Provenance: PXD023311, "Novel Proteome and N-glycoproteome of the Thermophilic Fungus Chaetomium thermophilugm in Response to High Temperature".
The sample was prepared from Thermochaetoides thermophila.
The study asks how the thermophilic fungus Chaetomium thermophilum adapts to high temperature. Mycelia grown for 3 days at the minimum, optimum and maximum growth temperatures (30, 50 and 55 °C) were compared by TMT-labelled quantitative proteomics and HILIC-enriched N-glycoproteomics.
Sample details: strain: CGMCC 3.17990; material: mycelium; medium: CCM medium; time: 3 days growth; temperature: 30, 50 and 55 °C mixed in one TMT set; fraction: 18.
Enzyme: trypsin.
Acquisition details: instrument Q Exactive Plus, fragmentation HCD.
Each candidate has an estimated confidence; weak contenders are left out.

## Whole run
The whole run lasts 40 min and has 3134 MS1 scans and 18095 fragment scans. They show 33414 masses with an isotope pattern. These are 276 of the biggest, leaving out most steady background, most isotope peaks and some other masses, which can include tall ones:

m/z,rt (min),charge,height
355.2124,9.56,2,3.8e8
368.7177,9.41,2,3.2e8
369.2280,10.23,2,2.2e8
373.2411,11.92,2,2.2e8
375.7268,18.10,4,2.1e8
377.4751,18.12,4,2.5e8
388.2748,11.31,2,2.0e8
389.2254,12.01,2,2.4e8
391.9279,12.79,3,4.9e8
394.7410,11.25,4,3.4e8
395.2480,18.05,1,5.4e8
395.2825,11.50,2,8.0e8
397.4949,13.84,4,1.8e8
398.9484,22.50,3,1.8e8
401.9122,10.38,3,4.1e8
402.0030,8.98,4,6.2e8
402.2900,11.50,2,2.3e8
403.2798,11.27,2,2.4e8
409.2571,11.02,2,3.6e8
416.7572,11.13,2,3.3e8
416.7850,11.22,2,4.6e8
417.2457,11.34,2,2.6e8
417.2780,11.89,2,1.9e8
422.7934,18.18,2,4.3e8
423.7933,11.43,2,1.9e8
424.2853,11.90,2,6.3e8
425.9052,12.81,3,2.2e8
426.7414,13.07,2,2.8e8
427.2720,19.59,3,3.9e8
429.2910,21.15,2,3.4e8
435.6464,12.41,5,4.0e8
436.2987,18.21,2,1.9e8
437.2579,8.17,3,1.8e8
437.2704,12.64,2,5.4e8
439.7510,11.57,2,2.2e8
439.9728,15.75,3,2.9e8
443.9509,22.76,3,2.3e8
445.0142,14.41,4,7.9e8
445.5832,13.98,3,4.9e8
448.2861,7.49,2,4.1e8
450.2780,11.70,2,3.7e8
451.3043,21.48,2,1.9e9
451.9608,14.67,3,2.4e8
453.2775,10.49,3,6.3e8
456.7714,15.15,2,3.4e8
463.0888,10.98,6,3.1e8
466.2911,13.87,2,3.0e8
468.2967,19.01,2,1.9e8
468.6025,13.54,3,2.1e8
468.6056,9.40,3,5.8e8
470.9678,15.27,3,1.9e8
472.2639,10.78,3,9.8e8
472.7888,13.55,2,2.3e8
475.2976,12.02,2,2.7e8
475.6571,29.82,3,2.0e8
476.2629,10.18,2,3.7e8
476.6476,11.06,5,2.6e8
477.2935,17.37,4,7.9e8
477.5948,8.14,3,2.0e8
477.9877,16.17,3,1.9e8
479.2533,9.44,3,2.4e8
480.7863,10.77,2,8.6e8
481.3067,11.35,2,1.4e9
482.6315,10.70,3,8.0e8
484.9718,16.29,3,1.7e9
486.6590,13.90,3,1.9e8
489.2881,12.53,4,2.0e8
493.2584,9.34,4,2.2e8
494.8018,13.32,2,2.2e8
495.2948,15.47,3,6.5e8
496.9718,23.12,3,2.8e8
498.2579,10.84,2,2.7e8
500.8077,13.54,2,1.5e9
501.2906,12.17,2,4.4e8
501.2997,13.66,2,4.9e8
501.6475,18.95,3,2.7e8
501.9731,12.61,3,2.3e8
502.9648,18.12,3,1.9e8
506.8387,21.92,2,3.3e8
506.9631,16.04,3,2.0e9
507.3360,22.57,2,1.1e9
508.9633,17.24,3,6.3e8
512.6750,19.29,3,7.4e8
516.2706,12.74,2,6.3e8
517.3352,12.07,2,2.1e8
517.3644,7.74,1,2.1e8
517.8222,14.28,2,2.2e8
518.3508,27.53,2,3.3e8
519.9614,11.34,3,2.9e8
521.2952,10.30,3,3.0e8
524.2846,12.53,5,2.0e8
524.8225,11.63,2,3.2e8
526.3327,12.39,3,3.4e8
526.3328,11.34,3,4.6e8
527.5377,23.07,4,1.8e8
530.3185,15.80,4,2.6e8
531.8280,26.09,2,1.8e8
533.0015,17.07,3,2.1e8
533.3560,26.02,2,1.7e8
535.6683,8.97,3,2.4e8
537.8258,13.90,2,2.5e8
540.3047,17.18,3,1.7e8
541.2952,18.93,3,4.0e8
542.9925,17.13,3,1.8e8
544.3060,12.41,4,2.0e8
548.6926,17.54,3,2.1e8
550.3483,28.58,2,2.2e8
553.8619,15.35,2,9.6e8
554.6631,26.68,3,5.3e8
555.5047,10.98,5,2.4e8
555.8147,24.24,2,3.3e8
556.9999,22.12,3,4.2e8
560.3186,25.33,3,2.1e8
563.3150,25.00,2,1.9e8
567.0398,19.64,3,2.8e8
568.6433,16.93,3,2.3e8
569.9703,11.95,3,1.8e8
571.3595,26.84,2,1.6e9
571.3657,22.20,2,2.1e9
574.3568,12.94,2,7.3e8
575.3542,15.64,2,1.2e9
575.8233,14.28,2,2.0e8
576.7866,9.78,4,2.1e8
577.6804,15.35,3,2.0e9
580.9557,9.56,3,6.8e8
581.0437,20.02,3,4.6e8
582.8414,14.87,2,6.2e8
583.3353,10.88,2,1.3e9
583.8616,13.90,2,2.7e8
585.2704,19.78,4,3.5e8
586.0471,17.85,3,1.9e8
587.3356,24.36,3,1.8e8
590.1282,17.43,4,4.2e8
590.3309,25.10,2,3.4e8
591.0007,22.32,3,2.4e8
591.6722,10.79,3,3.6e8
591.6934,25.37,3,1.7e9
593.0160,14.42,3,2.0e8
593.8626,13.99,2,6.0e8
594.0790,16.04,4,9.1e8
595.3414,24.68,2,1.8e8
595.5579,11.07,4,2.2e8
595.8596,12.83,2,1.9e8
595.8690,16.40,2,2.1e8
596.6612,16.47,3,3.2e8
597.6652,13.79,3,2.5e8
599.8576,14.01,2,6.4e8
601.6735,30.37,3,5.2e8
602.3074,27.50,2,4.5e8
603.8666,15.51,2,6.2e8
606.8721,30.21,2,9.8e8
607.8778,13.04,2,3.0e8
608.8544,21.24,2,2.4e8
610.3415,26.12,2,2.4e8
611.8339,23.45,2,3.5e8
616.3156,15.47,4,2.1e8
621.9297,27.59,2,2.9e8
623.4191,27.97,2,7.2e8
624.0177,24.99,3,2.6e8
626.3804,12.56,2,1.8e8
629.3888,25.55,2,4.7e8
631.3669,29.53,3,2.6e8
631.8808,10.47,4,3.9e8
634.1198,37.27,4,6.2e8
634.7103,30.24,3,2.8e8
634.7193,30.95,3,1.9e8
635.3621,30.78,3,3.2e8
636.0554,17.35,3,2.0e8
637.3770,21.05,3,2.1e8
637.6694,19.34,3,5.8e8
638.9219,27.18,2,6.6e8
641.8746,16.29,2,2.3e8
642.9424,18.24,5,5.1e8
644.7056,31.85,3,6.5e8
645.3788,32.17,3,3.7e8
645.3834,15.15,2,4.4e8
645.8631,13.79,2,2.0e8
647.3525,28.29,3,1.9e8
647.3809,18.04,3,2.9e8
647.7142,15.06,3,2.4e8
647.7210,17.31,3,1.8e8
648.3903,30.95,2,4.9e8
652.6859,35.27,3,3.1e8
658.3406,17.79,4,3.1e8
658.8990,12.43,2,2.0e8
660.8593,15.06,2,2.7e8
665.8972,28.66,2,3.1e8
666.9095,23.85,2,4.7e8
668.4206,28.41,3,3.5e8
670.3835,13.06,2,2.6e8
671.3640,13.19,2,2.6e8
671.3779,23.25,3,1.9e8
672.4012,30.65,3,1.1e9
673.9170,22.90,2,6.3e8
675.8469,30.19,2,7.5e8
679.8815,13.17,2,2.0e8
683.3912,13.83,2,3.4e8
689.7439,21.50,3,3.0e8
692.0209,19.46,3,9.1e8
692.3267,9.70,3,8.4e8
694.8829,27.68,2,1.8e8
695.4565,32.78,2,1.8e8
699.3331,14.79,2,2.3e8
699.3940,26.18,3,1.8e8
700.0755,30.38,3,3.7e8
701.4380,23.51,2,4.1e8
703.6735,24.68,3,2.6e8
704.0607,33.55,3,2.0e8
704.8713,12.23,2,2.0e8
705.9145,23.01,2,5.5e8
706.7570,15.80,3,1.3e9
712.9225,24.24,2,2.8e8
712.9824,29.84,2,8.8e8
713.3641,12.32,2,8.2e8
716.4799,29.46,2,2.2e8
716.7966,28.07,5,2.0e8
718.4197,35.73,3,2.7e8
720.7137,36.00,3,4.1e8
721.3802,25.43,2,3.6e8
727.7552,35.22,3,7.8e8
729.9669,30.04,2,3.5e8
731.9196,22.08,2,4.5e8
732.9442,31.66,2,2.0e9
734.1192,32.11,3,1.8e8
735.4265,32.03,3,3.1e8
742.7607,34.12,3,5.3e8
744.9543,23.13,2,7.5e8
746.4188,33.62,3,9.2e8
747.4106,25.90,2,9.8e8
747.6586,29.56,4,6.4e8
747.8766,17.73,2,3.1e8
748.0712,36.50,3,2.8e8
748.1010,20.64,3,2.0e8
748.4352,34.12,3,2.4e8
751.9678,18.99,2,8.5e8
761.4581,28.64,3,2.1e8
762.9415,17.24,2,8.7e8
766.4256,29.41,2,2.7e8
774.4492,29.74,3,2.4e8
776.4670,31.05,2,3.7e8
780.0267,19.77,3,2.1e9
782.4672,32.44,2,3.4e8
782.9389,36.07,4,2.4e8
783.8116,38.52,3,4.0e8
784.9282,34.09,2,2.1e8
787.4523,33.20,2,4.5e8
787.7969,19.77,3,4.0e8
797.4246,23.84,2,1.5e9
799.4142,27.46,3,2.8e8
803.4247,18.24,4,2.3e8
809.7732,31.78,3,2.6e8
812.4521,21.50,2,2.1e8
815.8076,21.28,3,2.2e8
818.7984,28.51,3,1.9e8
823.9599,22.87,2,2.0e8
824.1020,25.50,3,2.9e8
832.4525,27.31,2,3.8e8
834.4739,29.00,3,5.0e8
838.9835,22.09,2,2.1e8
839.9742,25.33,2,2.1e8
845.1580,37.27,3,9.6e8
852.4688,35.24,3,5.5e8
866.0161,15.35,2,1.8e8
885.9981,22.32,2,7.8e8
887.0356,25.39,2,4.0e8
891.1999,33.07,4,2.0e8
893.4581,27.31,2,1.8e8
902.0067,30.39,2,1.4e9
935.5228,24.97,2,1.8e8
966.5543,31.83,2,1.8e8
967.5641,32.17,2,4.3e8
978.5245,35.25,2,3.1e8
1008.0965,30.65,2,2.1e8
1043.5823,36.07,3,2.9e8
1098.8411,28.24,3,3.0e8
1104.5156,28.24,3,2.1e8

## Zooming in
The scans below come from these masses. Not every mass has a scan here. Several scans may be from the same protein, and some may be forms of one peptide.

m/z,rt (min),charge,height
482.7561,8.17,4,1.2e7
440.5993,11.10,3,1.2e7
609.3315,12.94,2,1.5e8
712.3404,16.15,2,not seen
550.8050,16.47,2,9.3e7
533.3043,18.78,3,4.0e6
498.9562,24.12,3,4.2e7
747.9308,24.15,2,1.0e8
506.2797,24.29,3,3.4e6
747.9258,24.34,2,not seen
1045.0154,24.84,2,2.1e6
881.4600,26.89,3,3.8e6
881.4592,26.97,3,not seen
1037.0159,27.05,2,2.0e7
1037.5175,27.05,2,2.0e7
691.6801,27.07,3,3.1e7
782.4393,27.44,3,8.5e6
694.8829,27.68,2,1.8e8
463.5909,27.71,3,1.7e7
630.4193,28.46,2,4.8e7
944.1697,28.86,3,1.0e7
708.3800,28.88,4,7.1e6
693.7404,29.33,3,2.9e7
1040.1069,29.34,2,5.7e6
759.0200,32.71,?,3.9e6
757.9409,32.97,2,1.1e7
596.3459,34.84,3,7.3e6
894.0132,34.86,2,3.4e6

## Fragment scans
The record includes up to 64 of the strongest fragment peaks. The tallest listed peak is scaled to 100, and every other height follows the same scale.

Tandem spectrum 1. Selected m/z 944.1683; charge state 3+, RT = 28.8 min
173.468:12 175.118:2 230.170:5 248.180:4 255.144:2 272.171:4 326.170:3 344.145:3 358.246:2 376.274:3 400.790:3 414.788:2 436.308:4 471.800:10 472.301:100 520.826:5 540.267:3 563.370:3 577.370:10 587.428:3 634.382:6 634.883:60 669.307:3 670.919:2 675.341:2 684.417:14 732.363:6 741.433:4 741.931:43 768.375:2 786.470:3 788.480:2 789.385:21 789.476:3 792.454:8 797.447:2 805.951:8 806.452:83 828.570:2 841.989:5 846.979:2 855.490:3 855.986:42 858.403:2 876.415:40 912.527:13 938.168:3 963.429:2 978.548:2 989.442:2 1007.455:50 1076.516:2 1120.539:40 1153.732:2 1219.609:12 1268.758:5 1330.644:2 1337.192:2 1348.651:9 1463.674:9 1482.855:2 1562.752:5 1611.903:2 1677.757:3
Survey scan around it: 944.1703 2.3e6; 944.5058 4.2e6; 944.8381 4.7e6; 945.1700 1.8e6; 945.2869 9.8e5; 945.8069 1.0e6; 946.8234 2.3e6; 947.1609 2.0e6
Best hit: [+229.1629]-K[+229.1629]AGLDPLDVDEVIMSGGTSNTPR [near certain, 99%]
Fragment ions:
175.118 y1
272.171 y2
675.341 y6
732.363 y7
789.385 y8
876.415 y9
1007.455 y10
1120.539 y11
1219.609 y12
1348.651 y13
1463.674 y14
1562.752 y15
1677.757 y16
587.428 b1
358.246 b3++
828.570 b4
414.788 b4++
472.301 b5++
520.826 b6++
1153.732 b7
577.370 b7++
1268.758 b8
634.883 b8++
684.417 b9++
1482.855 b10
741.931 b10++
1611.903 b11
806.452 b11++
855.986 b12++
912.527 b13++
255.144 y2-NH3
858.403 y9-H2O
989.442 y10-H2O
1330.644 y13-H2O
797.447 b11-H2O++
846.979 b12-H2O++
938.168 parent-H2O+++
326.170 int LDP
344.145 int VDE
540.267 int PLDVD
669.307 int PLDVDE
230.170 tag ion

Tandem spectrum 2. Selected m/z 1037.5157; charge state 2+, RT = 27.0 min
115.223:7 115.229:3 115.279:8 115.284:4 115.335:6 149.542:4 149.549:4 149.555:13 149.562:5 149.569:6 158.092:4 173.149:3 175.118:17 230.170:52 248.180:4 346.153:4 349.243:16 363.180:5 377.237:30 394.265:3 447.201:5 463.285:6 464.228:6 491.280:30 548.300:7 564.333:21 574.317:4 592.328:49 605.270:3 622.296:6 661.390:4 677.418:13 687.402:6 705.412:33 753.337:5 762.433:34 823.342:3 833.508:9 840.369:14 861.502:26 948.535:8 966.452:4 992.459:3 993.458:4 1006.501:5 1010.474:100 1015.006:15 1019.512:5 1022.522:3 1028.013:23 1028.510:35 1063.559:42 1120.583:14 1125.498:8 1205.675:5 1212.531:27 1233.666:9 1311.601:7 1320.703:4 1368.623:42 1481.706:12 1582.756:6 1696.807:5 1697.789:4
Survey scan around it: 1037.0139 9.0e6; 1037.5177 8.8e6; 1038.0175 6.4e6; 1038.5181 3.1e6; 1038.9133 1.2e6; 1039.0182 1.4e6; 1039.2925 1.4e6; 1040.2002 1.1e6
Best hit: [+229.1629]-FNTIGVSDGISMGTTGMR at M+1 [near certain, 99%]
Fragment ions:
175.118 y1
363.180 y3
464.228 y4
622.296 y6
753.337 y7
840.369 y8
1010.474 y10
1125.498 y11
1212.531 y12
1311.601 y13
1368.623 y14
1481.706 y15
1582.756 y16
1696.807 y17
377.237 b1
491.280 b2
592.328 b3
705.412 b4
762.433 b5
861.502 b6
948.535 b7
1063.559 b8
1120.583 b9
1233.666 b10
1320.703 b11
158.092 y1-NH3
346.153 y3-NH3
447.201 y4-NH3
605.270 y6-NH3
823.342 y8-NH3
992.459 y10-H2O
574.317 b3-H2O
687.402 b4-H2O
349.243 a1
463.285 a2
564.333 a3
677.418 a4
833.508 a6
1205.675 a10
1028.013 parent-H2O++
1028.510 parent-NH3++
230.170 tag ion
993.458 y10-H2O M+1

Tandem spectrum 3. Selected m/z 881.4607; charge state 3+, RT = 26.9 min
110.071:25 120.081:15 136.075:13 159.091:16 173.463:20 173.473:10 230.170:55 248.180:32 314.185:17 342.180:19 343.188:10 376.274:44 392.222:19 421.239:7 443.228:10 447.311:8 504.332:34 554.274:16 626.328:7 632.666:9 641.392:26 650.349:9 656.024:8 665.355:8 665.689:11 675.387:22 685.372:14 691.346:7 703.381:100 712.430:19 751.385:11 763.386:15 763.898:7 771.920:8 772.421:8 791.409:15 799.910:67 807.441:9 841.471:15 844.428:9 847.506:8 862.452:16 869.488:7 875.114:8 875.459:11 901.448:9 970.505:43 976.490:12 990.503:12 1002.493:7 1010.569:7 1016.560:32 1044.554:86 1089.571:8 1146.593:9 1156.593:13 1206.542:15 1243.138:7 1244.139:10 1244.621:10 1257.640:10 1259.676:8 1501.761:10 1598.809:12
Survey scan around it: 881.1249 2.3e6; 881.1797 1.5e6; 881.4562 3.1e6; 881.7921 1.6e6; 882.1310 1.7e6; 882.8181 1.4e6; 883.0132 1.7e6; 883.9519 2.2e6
Best hit: [+42.0106]-SESK[+229.1629]PPFPPFTWEEAHQK[+229.1629] [near certain, 99%]
Fragment ions:
376.274 y1
504.332 y2
641.392 y3
712.430 y4
841.471 y5
421.239 y5++
970.505 y6
1156.593 y7
1257.640 y8
1501.761 y10
751.385 y10++
1598.809 y11
799.910 y11++
703.381 b4
1044.554 b7
901.448 b13++
685.372 b4-H2O
343.188 b4-H2O++
675.387 a4
1016.560 a7
875.459 parent-H2O+++
342.180 int PPF
443.228 int PPFT
110.071 H immonium
120.081 F immonium
159.091 W immonium
230.170 tag ion

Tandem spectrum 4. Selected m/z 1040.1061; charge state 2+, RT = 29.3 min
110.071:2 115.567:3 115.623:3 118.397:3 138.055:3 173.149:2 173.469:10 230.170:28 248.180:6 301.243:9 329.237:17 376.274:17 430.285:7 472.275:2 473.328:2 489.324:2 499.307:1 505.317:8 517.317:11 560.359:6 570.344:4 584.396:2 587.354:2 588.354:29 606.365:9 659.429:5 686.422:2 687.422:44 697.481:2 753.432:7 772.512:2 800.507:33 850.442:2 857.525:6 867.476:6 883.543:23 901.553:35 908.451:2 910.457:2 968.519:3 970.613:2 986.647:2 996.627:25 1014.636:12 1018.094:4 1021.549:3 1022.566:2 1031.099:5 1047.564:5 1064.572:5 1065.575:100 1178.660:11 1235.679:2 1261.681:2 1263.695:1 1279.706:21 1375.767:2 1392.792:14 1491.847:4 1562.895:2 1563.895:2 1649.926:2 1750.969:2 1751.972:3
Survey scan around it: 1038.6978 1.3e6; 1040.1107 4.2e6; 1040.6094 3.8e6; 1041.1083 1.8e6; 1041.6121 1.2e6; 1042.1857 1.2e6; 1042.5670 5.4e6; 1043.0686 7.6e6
Best hit: [+229.1629]-VTSAVITIPTNFTEK[+229.1629] [near certain, 99%]
Fragment ions:
376.274 y1
505.317 y2
606.365 y3
753.432 y4
867.476 y5
968.519 y6
1065.575 y7
1178.660 y8
1279.706 y9
1392.792 y10
1491.847 y11
1562.895 y12
1649.926 y13
1750.969 y14
329.237 b1
430.285 b2
517.317 b3
588.354 b4
687.422 b5
800.507 b6
901.553 b7
1014.636 b8
850.442 y5-NH3
1047.564 y7-H2O
1375.767 y10-NH3
499.307 b3-H2O
570.344 b4-H2O
883.543 b7-H2O
996.627 b8-H2O
301.243 a1
489.324 a3
560.359 a4
659.429 a5
772.512 a6
986.647 a8
1031.099 parent-H2O++
230.170 tag ion
1563.895 y12 M+1
1751.972 y14 M+1

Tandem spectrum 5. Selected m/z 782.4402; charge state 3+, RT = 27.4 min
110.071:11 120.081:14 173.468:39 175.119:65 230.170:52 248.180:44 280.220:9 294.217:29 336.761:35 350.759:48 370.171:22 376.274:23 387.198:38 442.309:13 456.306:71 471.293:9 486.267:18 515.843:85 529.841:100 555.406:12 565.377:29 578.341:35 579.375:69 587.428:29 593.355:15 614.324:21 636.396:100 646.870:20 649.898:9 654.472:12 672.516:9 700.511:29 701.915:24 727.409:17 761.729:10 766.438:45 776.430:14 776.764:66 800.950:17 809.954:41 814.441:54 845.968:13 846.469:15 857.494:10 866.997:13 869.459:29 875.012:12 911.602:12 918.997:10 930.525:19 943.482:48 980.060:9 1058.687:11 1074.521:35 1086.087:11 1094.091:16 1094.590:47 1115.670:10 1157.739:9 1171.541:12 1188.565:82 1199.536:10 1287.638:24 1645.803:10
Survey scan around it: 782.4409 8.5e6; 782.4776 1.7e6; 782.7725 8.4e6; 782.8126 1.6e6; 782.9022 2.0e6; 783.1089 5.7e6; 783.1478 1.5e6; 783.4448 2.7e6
Best hit: [+229.1629]-K[+229.1629]IPNFVNMESLQVPDR [near certain, 99%]
Fragment ions:
175.119 y1
387.198 y3
486.267 y4
614.324 y5
727.409 y6
814.441 y7
943.482 y8
1074.521 y9
1188.565 y10
1287.638 y11
1645.803 y14
587.428 b1
294.217 b1++
700.511 b2
350.759 b2++
911.602 b4
456.306 b4++
529.841 b5++
1157.739 b6
579.375 b6++
636.396 b7++
701.915 b8++
766.438 b9++
809.954 b10++
930.525 b12++
980.060 b13++
370.171 y3-NH3
1171.541 y10-NH3
800.950 b10-H2O++
857.494 b11-H2O++
672.516 a2
776.430 parent-H2O+++
776.764 parent-NH3+++
120.081 F immonium
230.170 tag ion

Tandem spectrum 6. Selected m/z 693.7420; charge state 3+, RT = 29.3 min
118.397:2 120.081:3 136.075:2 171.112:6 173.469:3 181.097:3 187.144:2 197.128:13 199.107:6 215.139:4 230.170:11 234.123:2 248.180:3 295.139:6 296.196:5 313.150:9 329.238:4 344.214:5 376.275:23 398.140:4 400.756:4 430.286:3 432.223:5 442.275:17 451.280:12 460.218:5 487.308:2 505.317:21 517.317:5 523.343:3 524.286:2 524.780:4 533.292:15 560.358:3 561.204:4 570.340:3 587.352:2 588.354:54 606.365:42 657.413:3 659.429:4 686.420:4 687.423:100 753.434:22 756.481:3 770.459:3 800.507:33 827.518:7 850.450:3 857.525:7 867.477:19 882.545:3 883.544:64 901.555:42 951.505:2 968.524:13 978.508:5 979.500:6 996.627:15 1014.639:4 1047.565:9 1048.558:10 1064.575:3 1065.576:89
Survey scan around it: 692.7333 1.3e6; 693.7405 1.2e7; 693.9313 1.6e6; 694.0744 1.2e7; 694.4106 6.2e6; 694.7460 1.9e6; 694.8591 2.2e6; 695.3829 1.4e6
The same neutral mass as scan 4, at another charge and at about the same time. Shared peaks include scan 4's b8, y1, y2, y3, y4, y5, y6 and y7.
Best hit: [+229.1629]-VTSAVITIPTNFTEK[+229.1629] [near certain, 99%]
Fragment ions:
376.275 y1
505.317 y2
606.365 y3
753.434 y4
867.477 y5
968.524 y6
1065.576 y7
533.292 y7++
329.238 b1
430.286 b2
517.317 b3
588.354 b4
687.423 b5
800.507 b6
901.555 b7
1014.639 b8
487.308 y2-H2O
850.450 y5-NH3
951.505 y6-NH3
1047.565 y7-H2O
1048.558 y7-NH3
524.286 y7-H2O++
524.780 y7-NH3++
570.340 b4-H2O
883.544 b7-H2O
996.627 b8-H2O
560.358 a4
659.429 a5
171.112 int AV
181.097 int PT-H2O
187.144 int IT-CO
197.128 int IT-H2O
199.107 int PT
215.139 int IT
295.139 int PTN-H2O
313.150 int PTN
460.218 int PTNF
120.081 F immonium
230.170 tag ion

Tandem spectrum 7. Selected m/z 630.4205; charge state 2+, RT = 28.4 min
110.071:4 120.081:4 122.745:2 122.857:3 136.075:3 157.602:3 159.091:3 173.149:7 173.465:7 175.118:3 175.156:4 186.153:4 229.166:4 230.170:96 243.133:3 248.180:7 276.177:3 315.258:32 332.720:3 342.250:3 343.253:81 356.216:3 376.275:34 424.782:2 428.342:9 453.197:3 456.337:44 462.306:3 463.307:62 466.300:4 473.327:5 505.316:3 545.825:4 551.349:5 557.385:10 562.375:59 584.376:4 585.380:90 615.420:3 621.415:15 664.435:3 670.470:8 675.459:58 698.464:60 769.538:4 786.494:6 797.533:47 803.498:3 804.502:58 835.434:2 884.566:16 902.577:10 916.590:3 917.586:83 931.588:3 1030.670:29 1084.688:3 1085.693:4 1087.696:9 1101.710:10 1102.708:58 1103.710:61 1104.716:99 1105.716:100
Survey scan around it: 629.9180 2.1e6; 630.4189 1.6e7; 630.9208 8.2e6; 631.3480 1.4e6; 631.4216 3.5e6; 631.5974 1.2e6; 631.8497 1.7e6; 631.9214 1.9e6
Best hit: [+229.1629]-LLEIVSK[+229.1629] [near certain, 99%]
Fragment ions:
376.275 y1
463.307 y2
562.375 y3
675.459 y4
804.502 y5
917.586 y6
343.253 b1
456.337 b2
585.380 b3
698.464 b4
797.533 b5
884.566 b6
786.494 y5-H2O
315.258 a1
428.342 a2
557.385 a3
670.470 a4
769.538 a5
621.415 parent-H2O++
243.133 int LE
356.216 int LEI
230.170 tag ion

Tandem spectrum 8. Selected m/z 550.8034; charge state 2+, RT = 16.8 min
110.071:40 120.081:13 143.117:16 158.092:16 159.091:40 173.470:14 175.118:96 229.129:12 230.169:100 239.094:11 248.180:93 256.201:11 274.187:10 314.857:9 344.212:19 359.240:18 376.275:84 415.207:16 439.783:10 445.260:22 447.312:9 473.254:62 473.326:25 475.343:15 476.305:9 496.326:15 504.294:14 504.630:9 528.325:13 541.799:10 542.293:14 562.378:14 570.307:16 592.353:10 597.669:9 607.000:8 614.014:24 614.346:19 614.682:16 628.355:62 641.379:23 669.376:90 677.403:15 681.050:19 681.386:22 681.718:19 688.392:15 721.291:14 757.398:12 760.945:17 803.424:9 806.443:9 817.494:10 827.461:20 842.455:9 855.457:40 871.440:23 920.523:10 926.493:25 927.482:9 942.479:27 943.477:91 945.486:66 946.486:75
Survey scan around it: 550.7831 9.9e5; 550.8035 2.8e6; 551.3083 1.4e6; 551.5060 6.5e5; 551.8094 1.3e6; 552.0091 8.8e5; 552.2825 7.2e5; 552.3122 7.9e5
Best hit: [+229.1629]-NEPVWAR [near certain, 99%]
Fragment ions:
175.118 y1
628.355 y5
757.398 y6
344.212 b1
473.254 b2
570.307 b3
669.376 b4
855.457 b5
926.493 b6
158.092 y1-NH3
229.129 y2-NH3
415.207 y3-NH3
445.260 a2
641.379 a4
827.461 a5
541.799 parent-H2O++
542.293 parent-NH3++
159.091 W immonium
230.169 tag ion

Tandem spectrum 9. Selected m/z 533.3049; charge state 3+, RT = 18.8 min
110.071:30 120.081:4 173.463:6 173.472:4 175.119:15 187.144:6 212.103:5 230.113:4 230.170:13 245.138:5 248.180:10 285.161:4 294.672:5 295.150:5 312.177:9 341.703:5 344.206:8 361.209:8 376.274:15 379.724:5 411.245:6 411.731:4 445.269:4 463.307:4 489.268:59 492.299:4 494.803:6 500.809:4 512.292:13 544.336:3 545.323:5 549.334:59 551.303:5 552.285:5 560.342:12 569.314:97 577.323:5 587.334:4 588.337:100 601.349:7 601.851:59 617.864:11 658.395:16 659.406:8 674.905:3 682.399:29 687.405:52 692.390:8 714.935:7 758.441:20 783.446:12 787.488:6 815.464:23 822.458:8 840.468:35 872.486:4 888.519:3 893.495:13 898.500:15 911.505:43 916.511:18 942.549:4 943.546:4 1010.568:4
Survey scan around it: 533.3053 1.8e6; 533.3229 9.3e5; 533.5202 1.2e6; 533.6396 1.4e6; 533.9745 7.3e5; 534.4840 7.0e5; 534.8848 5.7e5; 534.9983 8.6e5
Best hit: [+229.1629]-MQVVAGTIGTVHR [near certain, 99%]
Fragment ions:
175.119 y1
312.177 y2
411.245 y3
512.292 y4
569.314 y5
285.161 y5++
682.399 y6
341.703 y6++
783.446 y7
840.468 y8
911.505 y9
1010.568 y10
361.209 b1
489.268 b2
588.337 b3
687.405 b4
758.441 b5
815.464 b6
916.511 b7
295.150 y2-NH3
551.303 y5-H2O
552.285 y5-NH3
822.458 y8-H2O
411.731 y8-H2O++
893.495 y9-H2O
898.500 b7-H2O
560.342 a3
659.406 a4
888.519 a7
212.103 int AGT-H2O
230.113 int AGT
110.071 H immonium
230.170 tag ion

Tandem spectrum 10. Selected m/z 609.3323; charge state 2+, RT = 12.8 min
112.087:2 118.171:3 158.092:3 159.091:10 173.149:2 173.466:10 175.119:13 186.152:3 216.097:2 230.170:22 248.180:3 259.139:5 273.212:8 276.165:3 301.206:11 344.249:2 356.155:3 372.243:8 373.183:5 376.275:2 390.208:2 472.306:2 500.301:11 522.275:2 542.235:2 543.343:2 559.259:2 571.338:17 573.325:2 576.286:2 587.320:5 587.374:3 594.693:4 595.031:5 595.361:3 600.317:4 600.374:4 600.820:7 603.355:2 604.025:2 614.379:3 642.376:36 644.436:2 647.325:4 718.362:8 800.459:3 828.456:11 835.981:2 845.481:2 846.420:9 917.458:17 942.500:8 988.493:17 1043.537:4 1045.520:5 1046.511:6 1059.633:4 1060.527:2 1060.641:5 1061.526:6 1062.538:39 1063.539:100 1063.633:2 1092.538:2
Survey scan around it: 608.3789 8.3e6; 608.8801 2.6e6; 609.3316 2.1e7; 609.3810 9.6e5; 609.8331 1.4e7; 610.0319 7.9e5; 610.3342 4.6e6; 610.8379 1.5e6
Best hit: [+229.1629]-AAQAAWNTR [near certain, 99%]
Fragment ions:
175.119 y1
276.165 y2
390.208 y3
576.286 y4
647.325 y5
718.362 y6
846.420 y7
917.458 y8
301.206 b1
372.243 b2
500.301 b3
571.338 b4
642.376 b5
828.456 b6
942.500 b7
1043.537 b8
158.092 y1-NH3
259.139 y2-NH3
373.183 y3-NH3
559.259 y4-NH3
273.212 a1
344.249 a2
472.306 a3
543.343 a4
614.379 a5
800.459 a6
600.820 parent-NH3++
216.097 int NT
112.087 R-NH3 immonium
159.091 W immonium
230.170 tag ion

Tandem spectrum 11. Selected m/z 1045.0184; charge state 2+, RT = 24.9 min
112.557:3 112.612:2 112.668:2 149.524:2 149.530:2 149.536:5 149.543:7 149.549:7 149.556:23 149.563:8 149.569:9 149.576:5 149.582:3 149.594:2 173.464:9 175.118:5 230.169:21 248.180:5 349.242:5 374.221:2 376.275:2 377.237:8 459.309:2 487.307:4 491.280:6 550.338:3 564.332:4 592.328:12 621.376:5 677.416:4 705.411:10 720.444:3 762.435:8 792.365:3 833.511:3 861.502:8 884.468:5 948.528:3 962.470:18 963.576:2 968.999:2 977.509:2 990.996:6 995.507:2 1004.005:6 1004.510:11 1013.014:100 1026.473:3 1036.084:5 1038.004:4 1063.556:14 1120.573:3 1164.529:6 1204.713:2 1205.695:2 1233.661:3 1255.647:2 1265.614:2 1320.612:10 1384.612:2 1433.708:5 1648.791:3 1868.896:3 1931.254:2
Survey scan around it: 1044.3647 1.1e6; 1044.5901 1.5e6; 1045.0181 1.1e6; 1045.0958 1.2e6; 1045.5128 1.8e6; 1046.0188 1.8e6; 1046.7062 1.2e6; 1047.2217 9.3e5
Best hit: [+229.1629]-FNTIGVSDGISM[+15.9949]GTTGMR [toss-up, 55%]; [+229.1629]-FNTIGVSDGISMGTTGM[+15.9949]R [toss-up, 45%]
Localization is not certain.
Fragment ions (first sequence):
175.118 y1
1026.473 y10
1384.612 y14
377.237 b1
491.280 b2
592.328 b3
705.411 b4
762.435 b5
861.502 b6
948.528 b7
1063.556 b8
1120.573 b9
1233.661 b10
792.365 y8-CH4SO
962.470 y10-CH4SO
1164.529 y12-CH4SO
1320.612 y14-CH4SO
1433.708 y15-CH4SO
1648.791 y17-CH4SO
349.242 a1
564.332 a3
677.416 a4
1013.014 parent-CH4SO++
230.169 tag ion
Probably co-isolated: [+229.1629]-SGIGPQDQLEIVASSK[+229.1629], 2+, precursor 1044.09. Ions: b2 374.221, y1 376.275, b3 487.307, y3 550.338, y4 621.376, y5 720.444, b7 884.468

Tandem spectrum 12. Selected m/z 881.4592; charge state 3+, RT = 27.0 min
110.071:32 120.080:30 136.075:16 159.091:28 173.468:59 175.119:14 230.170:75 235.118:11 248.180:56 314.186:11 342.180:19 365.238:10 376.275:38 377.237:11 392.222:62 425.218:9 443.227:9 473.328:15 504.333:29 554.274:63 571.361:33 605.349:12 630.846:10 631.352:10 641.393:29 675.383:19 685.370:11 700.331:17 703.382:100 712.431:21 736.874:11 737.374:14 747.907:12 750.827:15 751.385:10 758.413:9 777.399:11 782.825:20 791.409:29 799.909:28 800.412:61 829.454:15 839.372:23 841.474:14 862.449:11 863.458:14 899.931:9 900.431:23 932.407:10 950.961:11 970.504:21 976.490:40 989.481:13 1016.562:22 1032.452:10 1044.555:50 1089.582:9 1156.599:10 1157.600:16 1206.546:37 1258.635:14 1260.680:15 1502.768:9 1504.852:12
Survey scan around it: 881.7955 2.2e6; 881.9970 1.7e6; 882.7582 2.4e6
The same precursor as scan 3 and at about the same time. The peaks in common include that scan's y1, y2, y3, y4, y5, y7, y10++ and y11++.
Best hit: [+42.0106]-SESK[+229.1629]PPFPPFTWEEAHQK[+229.1629] [near certain, 99%]
Fragment ions:
376.275 y1
504.333 y2
641.393 y3
712.431 y4
841.474 y5
1156.599 y7
751.385 y10++
799.909 y11++
703.382 b4
1044.555 b7
685.370 b4-H2O
675.383 a4
1016.562 a7
342.180 int PPF
443.227 int PPFT
110.071 H immonium
120.080 F immonium
159.091 W immonium
230.170 tag ion

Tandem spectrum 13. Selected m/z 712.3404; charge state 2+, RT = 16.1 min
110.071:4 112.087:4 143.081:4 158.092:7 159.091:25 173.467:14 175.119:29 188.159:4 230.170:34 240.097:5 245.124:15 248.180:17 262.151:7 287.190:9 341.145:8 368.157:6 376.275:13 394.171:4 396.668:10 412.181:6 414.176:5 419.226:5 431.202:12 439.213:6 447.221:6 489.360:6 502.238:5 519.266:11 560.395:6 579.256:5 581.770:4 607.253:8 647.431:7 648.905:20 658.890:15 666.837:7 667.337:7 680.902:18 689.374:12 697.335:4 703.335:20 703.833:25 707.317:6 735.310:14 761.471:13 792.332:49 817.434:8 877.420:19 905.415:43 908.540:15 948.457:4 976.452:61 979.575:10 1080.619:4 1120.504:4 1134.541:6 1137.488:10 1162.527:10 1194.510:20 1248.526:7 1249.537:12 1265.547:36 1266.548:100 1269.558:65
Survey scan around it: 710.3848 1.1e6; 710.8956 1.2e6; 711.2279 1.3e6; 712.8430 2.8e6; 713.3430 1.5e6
Best hit: [+229.1629]-GC[+57.0215]C[+57.0215]QGIAWSR [near certain, 99%]
Fragment ions:
175.119 y1
262.151 y2
519.266 y4
689.374 y6
817.434 y7
1137.488 y9
287.190 b1
447.221 b2
607.253 b3
735.310 b4
792.332 b5
905.415 b6
976.452 b7
1162.527 b8
158.092 y1-NH3
245.124 y2-NH3
431.202 y3-NH3
502.238 y4-NH3
419.226 a2
579.256 a3
707.317 a4
877.420 a6
948.457 a7
1134.541 a8
703.335 parent-H2O++
703.833 parent-NH3++
112.087 R-NH3 immonium
159.091 W immonium
230.170 tag ion

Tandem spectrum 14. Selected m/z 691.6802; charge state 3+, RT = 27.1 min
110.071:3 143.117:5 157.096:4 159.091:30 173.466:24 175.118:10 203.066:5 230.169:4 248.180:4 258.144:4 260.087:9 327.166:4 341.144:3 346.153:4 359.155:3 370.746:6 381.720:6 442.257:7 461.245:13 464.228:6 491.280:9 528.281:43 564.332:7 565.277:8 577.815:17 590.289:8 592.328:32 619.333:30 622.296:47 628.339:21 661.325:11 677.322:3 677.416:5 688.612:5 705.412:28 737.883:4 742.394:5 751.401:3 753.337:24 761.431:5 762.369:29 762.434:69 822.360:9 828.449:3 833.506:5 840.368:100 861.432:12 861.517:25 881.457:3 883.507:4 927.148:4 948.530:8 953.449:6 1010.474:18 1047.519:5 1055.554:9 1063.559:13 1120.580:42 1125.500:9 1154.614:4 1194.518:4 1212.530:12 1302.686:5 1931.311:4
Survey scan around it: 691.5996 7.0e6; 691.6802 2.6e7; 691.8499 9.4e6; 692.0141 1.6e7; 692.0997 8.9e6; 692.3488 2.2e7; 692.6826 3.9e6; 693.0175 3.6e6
Best hit: [+229.1629]-FNTIGVSDGISMGTTGMR [near certain, 99%]
Fragment ions:
175.118 y1
464.228 y4
565.277 y5
622.296 y6
753.337 y7
840.368 y8
953.449 y9
1010.474 y10
1125.500 y11
1212.530 y12
491.280 b2
592.328 b3
705.412 b4
762.434 b5
948.530 b7
1063.559 b8
1120.580 b9
346.153 y3-NH3
822.360 y8-H2O
1194.518 y12-H2O
1302.686 b11-H2O
564.332 a3
677.416 a4
157.096 int GV
203.066 int SD
258.144 int GIS
260.087 int SDG
359.155 int GVSD
230.169 tag ion

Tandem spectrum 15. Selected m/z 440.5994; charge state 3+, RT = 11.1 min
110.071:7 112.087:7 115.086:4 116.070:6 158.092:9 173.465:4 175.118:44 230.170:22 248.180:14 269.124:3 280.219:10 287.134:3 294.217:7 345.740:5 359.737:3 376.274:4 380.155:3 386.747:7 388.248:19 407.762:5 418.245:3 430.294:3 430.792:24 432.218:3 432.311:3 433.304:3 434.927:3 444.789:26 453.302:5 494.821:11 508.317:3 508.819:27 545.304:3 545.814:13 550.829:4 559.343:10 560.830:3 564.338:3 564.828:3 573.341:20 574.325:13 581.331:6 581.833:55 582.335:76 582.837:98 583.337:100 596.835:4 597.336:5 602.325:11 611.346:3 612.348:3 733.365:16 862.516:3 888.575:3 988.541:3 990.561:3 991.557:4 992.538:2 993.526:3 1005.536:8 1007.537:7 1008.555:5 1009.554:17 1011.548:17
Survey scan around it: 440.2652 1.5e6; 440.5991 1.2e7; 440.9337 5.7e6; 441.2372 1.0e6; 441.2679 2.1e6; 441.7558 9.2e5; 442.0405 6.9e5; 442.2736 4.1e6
Best hit: [+229.1629]-K[+229.1629]MGLQER [near certain, 99%]
Fragment ions:
175.118 y1
432.218 y3
545.304 y4
602.325 y5
733.365 y6
294.217 b1++
359.737 b2++
388.248 b3++
888.575 b4
444.789 b4++
508.819 b5++
573.341 b6++
158.092 y1-NH3
287.134 y2-NH3
564.338 b6-H2O++
564.828 b6-NH3++
434.927 parent-NH3+++
112.087 R-NH3 immonium
230.170 tag ion

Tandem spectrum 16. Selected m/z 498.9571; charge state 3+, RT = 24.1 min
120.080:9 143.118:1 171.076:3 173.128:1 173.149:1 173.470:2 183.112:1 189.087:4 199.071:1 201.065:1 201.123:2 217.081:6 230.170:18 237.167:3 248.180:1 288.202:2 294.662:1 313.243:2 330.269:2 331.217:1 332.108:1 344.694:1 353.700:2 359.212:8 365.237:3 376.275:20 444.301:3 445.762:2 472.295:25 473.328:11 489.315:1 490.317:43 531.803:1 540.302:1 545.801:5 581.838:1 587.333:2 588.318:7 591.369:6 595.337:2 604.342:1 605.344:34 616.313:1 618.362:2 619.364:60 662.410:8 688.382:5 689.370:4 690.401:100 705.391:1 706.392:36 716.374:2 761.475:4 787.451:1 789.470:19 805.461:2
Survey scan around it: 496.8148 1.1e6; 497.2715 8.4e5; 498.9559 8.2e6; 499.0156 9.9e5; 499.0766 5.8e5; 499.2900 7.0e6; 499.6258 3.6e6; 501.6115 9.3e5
Best hit: [+229.1629]-ELFAVTDNK[+229.1629] [near certain, 99%]
Fragment ions:
376.275 y1
490.317 y2
605.344 y3
706.392 y4
353.700 y4++
805.461 y5
359.212 b1
472.295 b2
619.364 b3
690.401 b4
789.470 b5
587.333 y3-H2O
588.318 y3-NH3
294.662 y3-NH3++
688.382 y4-H2O
689.370 y4-NH3
344.694 y4-H2O++
787.451 y5-H2O
331.217 a1
444.301 a2
591.369 a3
662.410 a4
761.475 a5
173.128 int VT-CO
183.112 int VT-H2O
189.087 int TD-CO
199.071 int TD-H2O
201.123 int VT
217.081 int TD
120.080 F immonium
230.170 tag ion

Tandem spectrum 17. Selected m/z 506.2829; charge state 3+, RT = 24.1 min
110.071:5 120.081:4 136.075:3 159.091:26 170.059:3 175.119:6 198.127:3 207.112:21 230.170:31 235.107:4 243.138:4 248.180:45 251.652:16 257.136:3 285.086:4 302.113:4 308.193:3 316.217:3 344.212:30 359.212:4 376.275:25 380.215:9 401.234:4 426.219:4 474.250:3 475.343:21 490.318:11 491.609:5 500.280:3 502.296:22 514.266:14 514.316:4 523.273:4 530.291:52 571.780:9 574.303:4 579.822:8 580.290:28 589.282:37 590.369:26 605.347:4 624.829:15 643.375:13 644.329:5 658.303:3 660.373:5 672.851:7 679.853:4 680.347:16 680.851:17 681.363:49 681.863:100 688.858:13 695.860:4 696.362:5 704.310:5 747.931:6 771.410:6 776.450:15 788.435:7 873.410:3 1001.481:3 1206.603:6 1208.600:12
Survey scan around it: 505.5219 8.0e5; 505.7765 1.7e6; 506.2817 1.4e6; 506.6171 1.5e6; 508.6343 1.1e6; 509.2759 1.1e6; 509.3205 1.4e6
Best hit: no peptide assigned

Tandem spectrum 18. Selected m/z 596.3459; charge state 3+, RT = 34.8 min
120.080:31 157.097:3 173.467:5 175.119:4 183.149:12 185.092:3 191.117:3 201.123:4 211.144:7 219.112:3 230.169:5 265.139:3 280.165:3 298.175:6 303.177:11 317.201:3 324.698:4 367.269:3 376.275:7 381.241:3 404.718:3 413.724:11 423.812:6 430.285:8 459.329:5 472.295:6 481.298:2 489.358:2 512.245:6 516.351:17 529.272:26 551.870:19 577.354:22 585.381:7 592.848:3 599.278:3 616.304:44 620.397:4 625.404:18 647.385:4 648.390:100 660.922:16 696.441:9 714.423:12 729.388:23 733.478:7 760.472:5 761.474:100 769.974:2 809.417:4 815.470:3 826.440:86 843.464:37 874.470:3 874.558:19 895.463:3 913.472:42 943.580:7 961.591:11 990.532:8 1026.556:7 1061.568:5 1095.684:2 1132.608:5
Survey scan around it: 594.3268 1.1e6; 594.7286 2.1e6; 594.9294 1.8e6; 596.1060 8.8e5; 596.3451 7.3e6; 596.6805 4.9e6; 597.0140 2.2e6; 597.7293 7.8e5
Best hit: [+229.1629]-SIFALLSPLSPEQR [near certain, 99%]
Fragment ions:
175.119 y1
303.177 y2
529.272 y4
265.139 y4++
616.304 y5
729.388 y6
826.440 y7
413.724 y7++
913.472 y8
1026.556 y9
317.201 b1
430.285 b2
577.354 b3
648.390 b4
761.474 b5
874.558 b6
961.591 b7
512.245 y4-NH3
599.278 y5-NH3
809.417 y7-NH3
404.718 y7-H2O++
895.463 y8-H2O
943.580 b7-H2O
620.397 a4
733.478 a5
157.097 int SP-CO
183.149 int PL-CO
185.092 int SP
191.117 int FA-CO
201.123 int LS
211.144 int PL
219.112 int FA
280.165 int LSP-H2O
298.175 int LSP
120.080 F immonium
230.169 tag ion
Probably co-isolated: [+229.1629]-IELEEFAAFANALK[+229.1629]K[+229.1629], 4+, precursor 596.11. Ions: y1 376.275, b2 472.295, b3 585.381, b4 714.423, b5 843.464, b6 990.532, b7 1061.568, b8 1132.608

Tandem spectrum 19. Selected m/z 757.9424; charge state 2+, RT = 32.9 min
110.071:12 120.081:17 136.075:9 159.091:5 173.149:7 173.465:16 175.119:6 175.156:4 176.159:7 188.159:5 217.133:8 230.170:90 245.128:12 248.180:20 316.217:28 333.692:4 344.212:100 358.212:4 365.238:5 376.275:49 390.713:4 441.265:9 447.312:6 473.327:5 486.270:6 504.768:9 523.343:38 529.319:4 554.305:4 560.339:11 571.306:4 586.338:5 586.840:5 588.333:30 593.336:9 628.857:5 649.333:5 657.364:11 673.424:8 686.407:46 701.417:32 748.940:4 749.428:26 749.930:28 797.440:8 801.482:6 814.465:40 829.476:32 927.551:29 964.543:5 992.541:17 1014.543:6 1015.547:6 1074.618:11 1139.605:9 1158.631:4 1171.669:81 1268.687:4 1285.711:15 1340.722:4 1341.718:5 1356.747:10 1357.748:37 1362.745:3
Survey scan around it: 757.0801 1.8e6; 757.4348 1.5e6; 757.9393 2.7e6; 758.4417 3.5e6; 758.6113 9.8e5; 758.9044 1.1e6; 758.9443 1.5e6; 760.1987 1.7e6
Best hit: [+229.1629]-NPFLQYFK[+229.1629] [near certain, 99%]
Fragment ions:
376.275 y1
523.343 y2
686.407 y3
814.465 y4
927.551 y5
1074.618 y6
1171.669 y7
586.338 y7++
344.212 b1
441.265 b2
588.333 b3
701.417 b4
829.476 b5
992.541 b6
1139.605 b7
797.440 y4-NH3
571.306 b3-NH3
316.217 a1
560.339 a3
673.424 a4
801.482 a5
964.543 a6
748.940 parent-H2O++
749.428 parent-NH3++
217.133 int PF-CO
245.128 int PF
358.212 int PFL
486.270 int PFLQ
649.333 int PFLQY
120.081 F immonium
136.075 Y immonium
230.170 tag ion
586.840 y7++ M+1
749.930 parent-NH3++ M+1

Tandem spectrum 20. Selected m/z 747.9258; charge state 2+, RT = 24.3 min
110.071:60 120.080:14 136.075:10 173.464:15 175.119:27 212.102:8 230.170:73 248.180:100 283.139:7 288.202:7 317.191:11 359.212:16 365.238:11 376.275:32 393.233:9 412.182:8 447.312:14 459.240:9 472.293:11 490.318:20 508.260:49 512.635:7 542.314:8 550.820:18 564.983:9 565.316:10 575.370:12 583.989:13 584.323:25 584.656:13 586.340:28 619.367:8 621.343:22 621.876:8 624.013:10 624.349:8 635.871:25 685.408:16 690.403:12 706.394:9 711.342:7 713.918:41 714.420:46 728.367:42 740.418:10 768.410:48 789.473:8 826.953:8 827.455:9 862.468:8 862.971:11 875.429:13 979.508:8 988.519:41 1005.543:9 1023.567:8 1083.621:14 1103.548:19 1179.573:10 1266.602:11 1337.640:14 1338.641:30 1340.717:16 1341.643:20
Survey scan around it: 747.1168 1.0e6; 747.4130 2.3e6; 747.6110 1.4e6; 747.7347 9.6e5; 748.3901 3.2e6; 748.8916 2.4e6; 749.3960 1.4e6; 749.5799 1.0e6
Same neutral mass as scan 16, at another charge and at about the same time. Shared peaks include that scan's b1, b2, b3, b4, b5, y1, y2 and y4.
Best hit: [+229.1629]-ELFAVTDNK[+229.1629] [very likely, 90%]
Fragment ions:
376.275 y1
490.318 y2
706.394 y4
1023.567 y7
359.212 b1
472.293 b2
619.367 b3
690.403 b4
789.473 b5
1005.543 b7
120.080 F immonium
230.170 tag ion

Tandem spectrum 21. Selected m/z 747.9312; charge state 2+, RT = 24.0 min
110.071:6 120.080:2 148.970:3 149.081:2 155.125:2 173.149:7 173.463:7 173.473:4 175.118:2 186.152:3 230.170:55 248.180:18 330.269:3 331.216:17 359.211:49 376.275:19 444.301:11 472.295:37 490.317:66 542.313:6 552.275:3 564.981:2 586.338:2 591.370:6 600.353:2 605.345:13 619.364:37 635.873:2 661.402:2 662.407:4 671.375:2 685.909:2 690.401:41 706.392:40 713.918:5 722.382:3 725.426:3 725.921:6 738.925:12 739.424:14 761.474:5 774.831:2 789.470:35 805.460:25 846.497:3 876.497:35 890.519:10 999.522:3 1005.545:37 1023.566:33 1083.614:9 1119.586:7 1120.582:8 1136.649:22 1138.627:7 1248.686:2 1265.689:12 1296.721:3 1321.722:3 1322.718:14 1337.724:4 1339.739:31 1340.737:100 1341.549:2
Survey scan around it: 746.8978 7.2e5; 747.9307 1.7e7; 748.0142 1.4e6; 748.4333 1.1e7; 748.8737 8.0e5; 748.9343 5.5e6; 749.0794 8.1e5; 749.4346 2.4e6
Same neutral mass as scan 16, at another charge and at about the same time. Recurring here: scan 16's b3, b4, b5, y1, y2, y3, y4 and y5.
Best hit: [+229.1629]-ELFAVTDNK[+229.1629] [near certain, 99%]
Fragment ions:
376.275 y1
490.317 y2
605.345 y3
706.392 y4
805.460 y5
876.497 y6
1023.566 y7
1136.649 y8
359.211 b1
472.295 b2
619.364 b3
690.401 b4
789.470 b5
890.519 b6
1005.545 b7
1119.586 b8
331.216 a1
444.301 a2
591.370 a3
662.407 a4
761.474 a5
738.925 parent-H2O++
739.424 parent-NH3++
120.080 F immonium
230.170 tag ion
1120.582 b8 M+1

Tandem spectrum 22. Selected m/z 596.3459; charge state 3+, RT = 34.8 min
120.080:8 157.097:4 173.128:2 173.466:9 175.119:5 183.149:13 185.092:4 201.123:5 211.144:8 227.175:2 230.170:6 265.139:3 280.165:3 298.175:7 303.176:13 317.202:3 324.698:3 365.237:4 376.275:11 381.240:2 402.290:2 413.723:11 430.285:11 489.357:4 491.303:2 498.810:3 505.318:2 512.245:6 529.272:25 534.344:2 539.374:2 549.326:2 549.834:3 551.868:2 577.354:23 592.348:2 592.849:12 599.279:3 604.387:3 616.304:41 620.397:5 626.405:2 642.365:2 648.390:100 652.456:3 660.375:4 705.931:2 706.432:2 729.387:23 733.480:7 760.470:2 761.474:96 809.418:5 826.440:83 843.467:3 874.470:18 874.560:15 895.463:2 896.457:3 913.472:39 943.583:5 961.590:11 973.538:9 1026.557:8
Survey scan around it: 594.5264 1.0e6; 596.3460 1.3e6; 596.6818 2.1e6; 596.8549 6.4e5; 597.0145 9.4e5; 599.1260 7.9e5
The same precursor as scan 18 and at about the same time. The peaks in common include that scan's y4, y4++, y5, y6, y7, y7++, y8 and y9.
Best hit: [+229.1629]-SIFALLSPLSPEQR [near certain, 99%]
Fragment ions:
175.119 y1
303.176 y2
529.272 y4
265.139 y4++
616.304 y5
729.387 y6
826.440 y7
413.723 y7++
913.472 y8
1026.557 y9
317.202 b1
430.285 b2
577.354 b3
648.390 b4
761.474 b5
874.560 b6
961.590 b7
512.245 y4-NH3
599.279 y5-NH3
809.418 y7-NH3
895.463 y8-H2O
943.583 b7-H2O
402.290 a2
620.397 a4
733.480 a5
157.097 int SP-CO
173.128 int LS-CO
183.149 int PL-CO
185.092 int SP
201.123 int LS
211.144 int PL
227.175 int LL
280.165 int LSP-H2O
298.175 int LSP
120.080 F immonium
230.170 tag ion

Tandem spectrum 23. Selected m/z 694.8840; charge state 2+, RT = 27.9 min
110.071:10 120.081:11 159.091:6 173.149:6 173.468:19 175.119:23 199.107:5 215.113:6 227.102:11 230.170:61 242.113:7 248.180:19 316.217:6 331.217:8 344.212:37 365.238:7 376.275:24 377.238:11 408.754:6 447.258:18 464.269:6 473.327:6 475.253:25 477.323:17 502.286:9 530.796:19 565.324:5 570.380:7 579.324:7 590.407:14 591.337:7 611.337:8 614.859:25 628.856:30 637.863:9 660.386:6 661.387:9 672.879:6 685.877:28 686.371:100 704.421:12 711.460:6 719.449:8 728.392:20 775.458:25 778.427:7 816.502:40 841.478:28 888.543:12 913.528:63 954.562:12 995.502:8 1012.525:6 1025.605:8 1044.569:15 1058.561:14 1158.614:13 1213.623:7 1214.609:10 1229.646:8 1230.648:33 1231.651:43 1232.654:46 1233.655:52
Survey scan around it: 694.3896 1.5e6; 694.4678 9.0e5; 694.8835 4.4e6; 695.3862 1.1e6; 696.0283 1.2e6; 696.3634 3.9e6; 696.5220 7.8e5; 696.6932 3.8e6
Best hit: [+229.1629]-NMPGVLIAMGR at M+1 [very likely, 90%]
Fragment ions:
175.119 y1
660.386 y6
913.528 y9
1044.569 y10
344.212 b1
475.253 b2
728.392 b5
841.478 b6
954.562 b7
1025.605 b8
215.113 y2-NH3
316.217 a1
447.258 a2
685.877 parent-NH3++
230.170 tag ion
661.387 y6 M+1

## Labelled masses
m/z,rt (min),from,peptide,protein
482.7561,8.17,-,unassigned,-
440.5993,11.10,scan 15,[+229.1629]-K[+229.1629]MGLQER,cprA
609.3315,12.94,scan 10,[+229.1629]-AAQAAWNTR,DUF1348-domain-containing protein (G0S1P6)
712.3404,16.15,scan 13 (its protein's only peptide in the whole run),[+229.1629]-GC[+57.0215]C[+57.0215]QGIAWSR,MED16 (rests on one peptide)
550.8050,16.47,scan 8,[+229.1629]-NEPVWAR,"Saccharopine dehydrogenase [NAD(+), L-lysine-forming] (G0SF14)"
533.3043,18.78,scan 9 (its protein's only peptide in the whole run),[+229.1629]-MQVVAGTIGTVHR,Calcium-transporting ATPase (G0SAN4) (rests on one peptide)
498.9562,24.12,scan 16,[+229.1629]-ELFAVTDNK[+229.1629],DUF1348-domain-containing protein (G0S1P6)
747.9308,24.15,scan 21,[+229.1629]-ELFAVTDNK[+229.1629],DUF1348-domain-containing protein (G0S1P6)
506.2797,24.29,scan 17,unassigned,-
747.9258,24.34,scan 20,[+229.1629]-ELFAVTDNK[+229.1629],DUF1348-domain-containing protein (G0S1P6)
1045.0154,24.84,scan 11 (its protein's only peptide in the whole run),[+229.1629]-FNTIGVSDGISM[+15.9949]GTTGMR (site uncertain),dihydroxy-acid dehydratase (G0SH22) (rests on one peptide)
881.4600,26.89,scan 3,[+42.0106]-SESK[+229.1629]PPFPPFTWEEAHQK[+229.1629],DUF1348-domain-containing protein (G0S1P6)
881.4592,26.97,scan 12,[+42.0106]-SESK[+229.1629]PPFPPFTWEEAHQK[+229.1629],DUF1348-domain-containing protein (G0S1P6)
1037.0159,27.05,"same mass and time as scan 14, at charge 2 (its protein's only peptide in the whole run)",[+229.1629]-FNTIGVSDGISMGTTGMR,dihydroxy-acid dehydratase (G0SH22) (rests on one peptide)
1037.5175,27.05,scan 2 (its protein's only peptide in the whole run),[+229.1629]-FNTIGVSDGISMGTTGMR at M+1,dihydroxy-acid dehydratase (G0SH22) (rests on one peptide)
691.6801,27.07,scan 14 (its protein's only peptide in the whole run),[+229.1629]-FNTIGVSDGISMGTTGMR,dihydroxy-acid dehydratase (G0SH22) (rests on one peptide)
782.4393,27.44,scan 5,[+229.1629]-K[+229.1629]IPNFVNMESLQVPDR,"Saccharopine dehydrogenase [NAD(+), L-lysine-forming] (G0SF14)"
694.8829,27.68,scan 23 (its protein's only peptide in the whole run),[+229.1629]-NMPGVLIAMGR at M+1,dihydroxy-acid dehydratase (G0SH22) (rests on one peptide)
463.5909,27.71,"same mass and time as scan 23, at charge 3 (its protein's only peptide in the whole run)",[+229.1629]-NMPGVLIAMGR at M+1,dihydroxy-acid dehydratase (G0SH22) (rests on one peptide)
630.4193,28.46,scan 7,[+229.1629]-LLEIVSK[+229.1629],cprA
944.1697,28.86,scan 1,[+229.1629]-K[+229.1629]AGLDPLDVDEVIMSGGTSNTPR,Putative heat shock protein (G0RZX9)
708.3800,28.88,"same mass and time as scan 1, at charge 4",[+229.1629]-K[+229.1629]AGLDPLDVDEVIMSGGTSNTPR,Putative heat shock protein (G0RZX9)
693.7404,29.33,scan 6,[+229.1629]-VTSAVITIPTNFTEK[+229.1629],Putative heat shock protein (G0RZX9)
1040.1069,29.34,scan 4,[+229.1629]-VTSAVITIPTNFTEK[+229.1629],Putative heat shock protein (G0RZX9)
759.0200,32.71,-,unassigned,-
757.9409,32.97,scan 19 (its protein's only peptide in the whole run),[+229.1629]-NPFLQYFK[+229.1629],AMP deaminase (G0RZJ7) (rests on one peptide)
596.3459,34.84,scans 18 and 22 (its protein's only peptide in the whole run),[+229.1629]-SIFALLSPLSPEQR,RING-type domain-containing protein (G0SEM3) (rests on one peptide)
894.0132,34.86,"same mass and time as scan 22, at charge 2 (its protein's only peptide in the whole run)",[+229.1629]-SIFALLSPLSPEQR,RING-type domain-containing protein (G0SEM3) (rests on one peptide)

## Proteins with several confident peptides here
- Scans 1, 4 and 6: 2 peptides of Putative heat shock protein (CTHT_0008010, G0RZX9, Chaetomium thermophilum). These scans cover residues 150-164 and 337-359 of its 578 residues.
- Scans 2, 11, 14 and 23: 2 peptides of dihydroxy-acid dehydratase (CTHT_0068400, G0SH22, Chaetomium thermophilum). These scans cover residues 114-131 and 165-175 of its 605 residues.
- Scans 3, 10, 12, 16, 20 and 21: 3 peptides of DUF1348-domain-containing protein (CTHT_0014350, G0S1P6, Chaetomium thermophilum). These scans cover residues 2-19, 22-30 and 77-85 of its 153 residues.
- Scans 5 and 8: 2 peptides of Saccharopine dehydrogenase [NAD(+), L-lysine-forming] (CTHT_0060440, G0SF14, Chaetomium thermophilum). These scans cover residues 272-287 and 367-373 of its 392 residues.
- Scans 7 and 15: 2 peptides of NADPH--cytochrome P450 reductase (cprA, G0S5R5, Chaetomium thermophilum). These scans cover residues 338-344 and 535-541 of its 806 residues.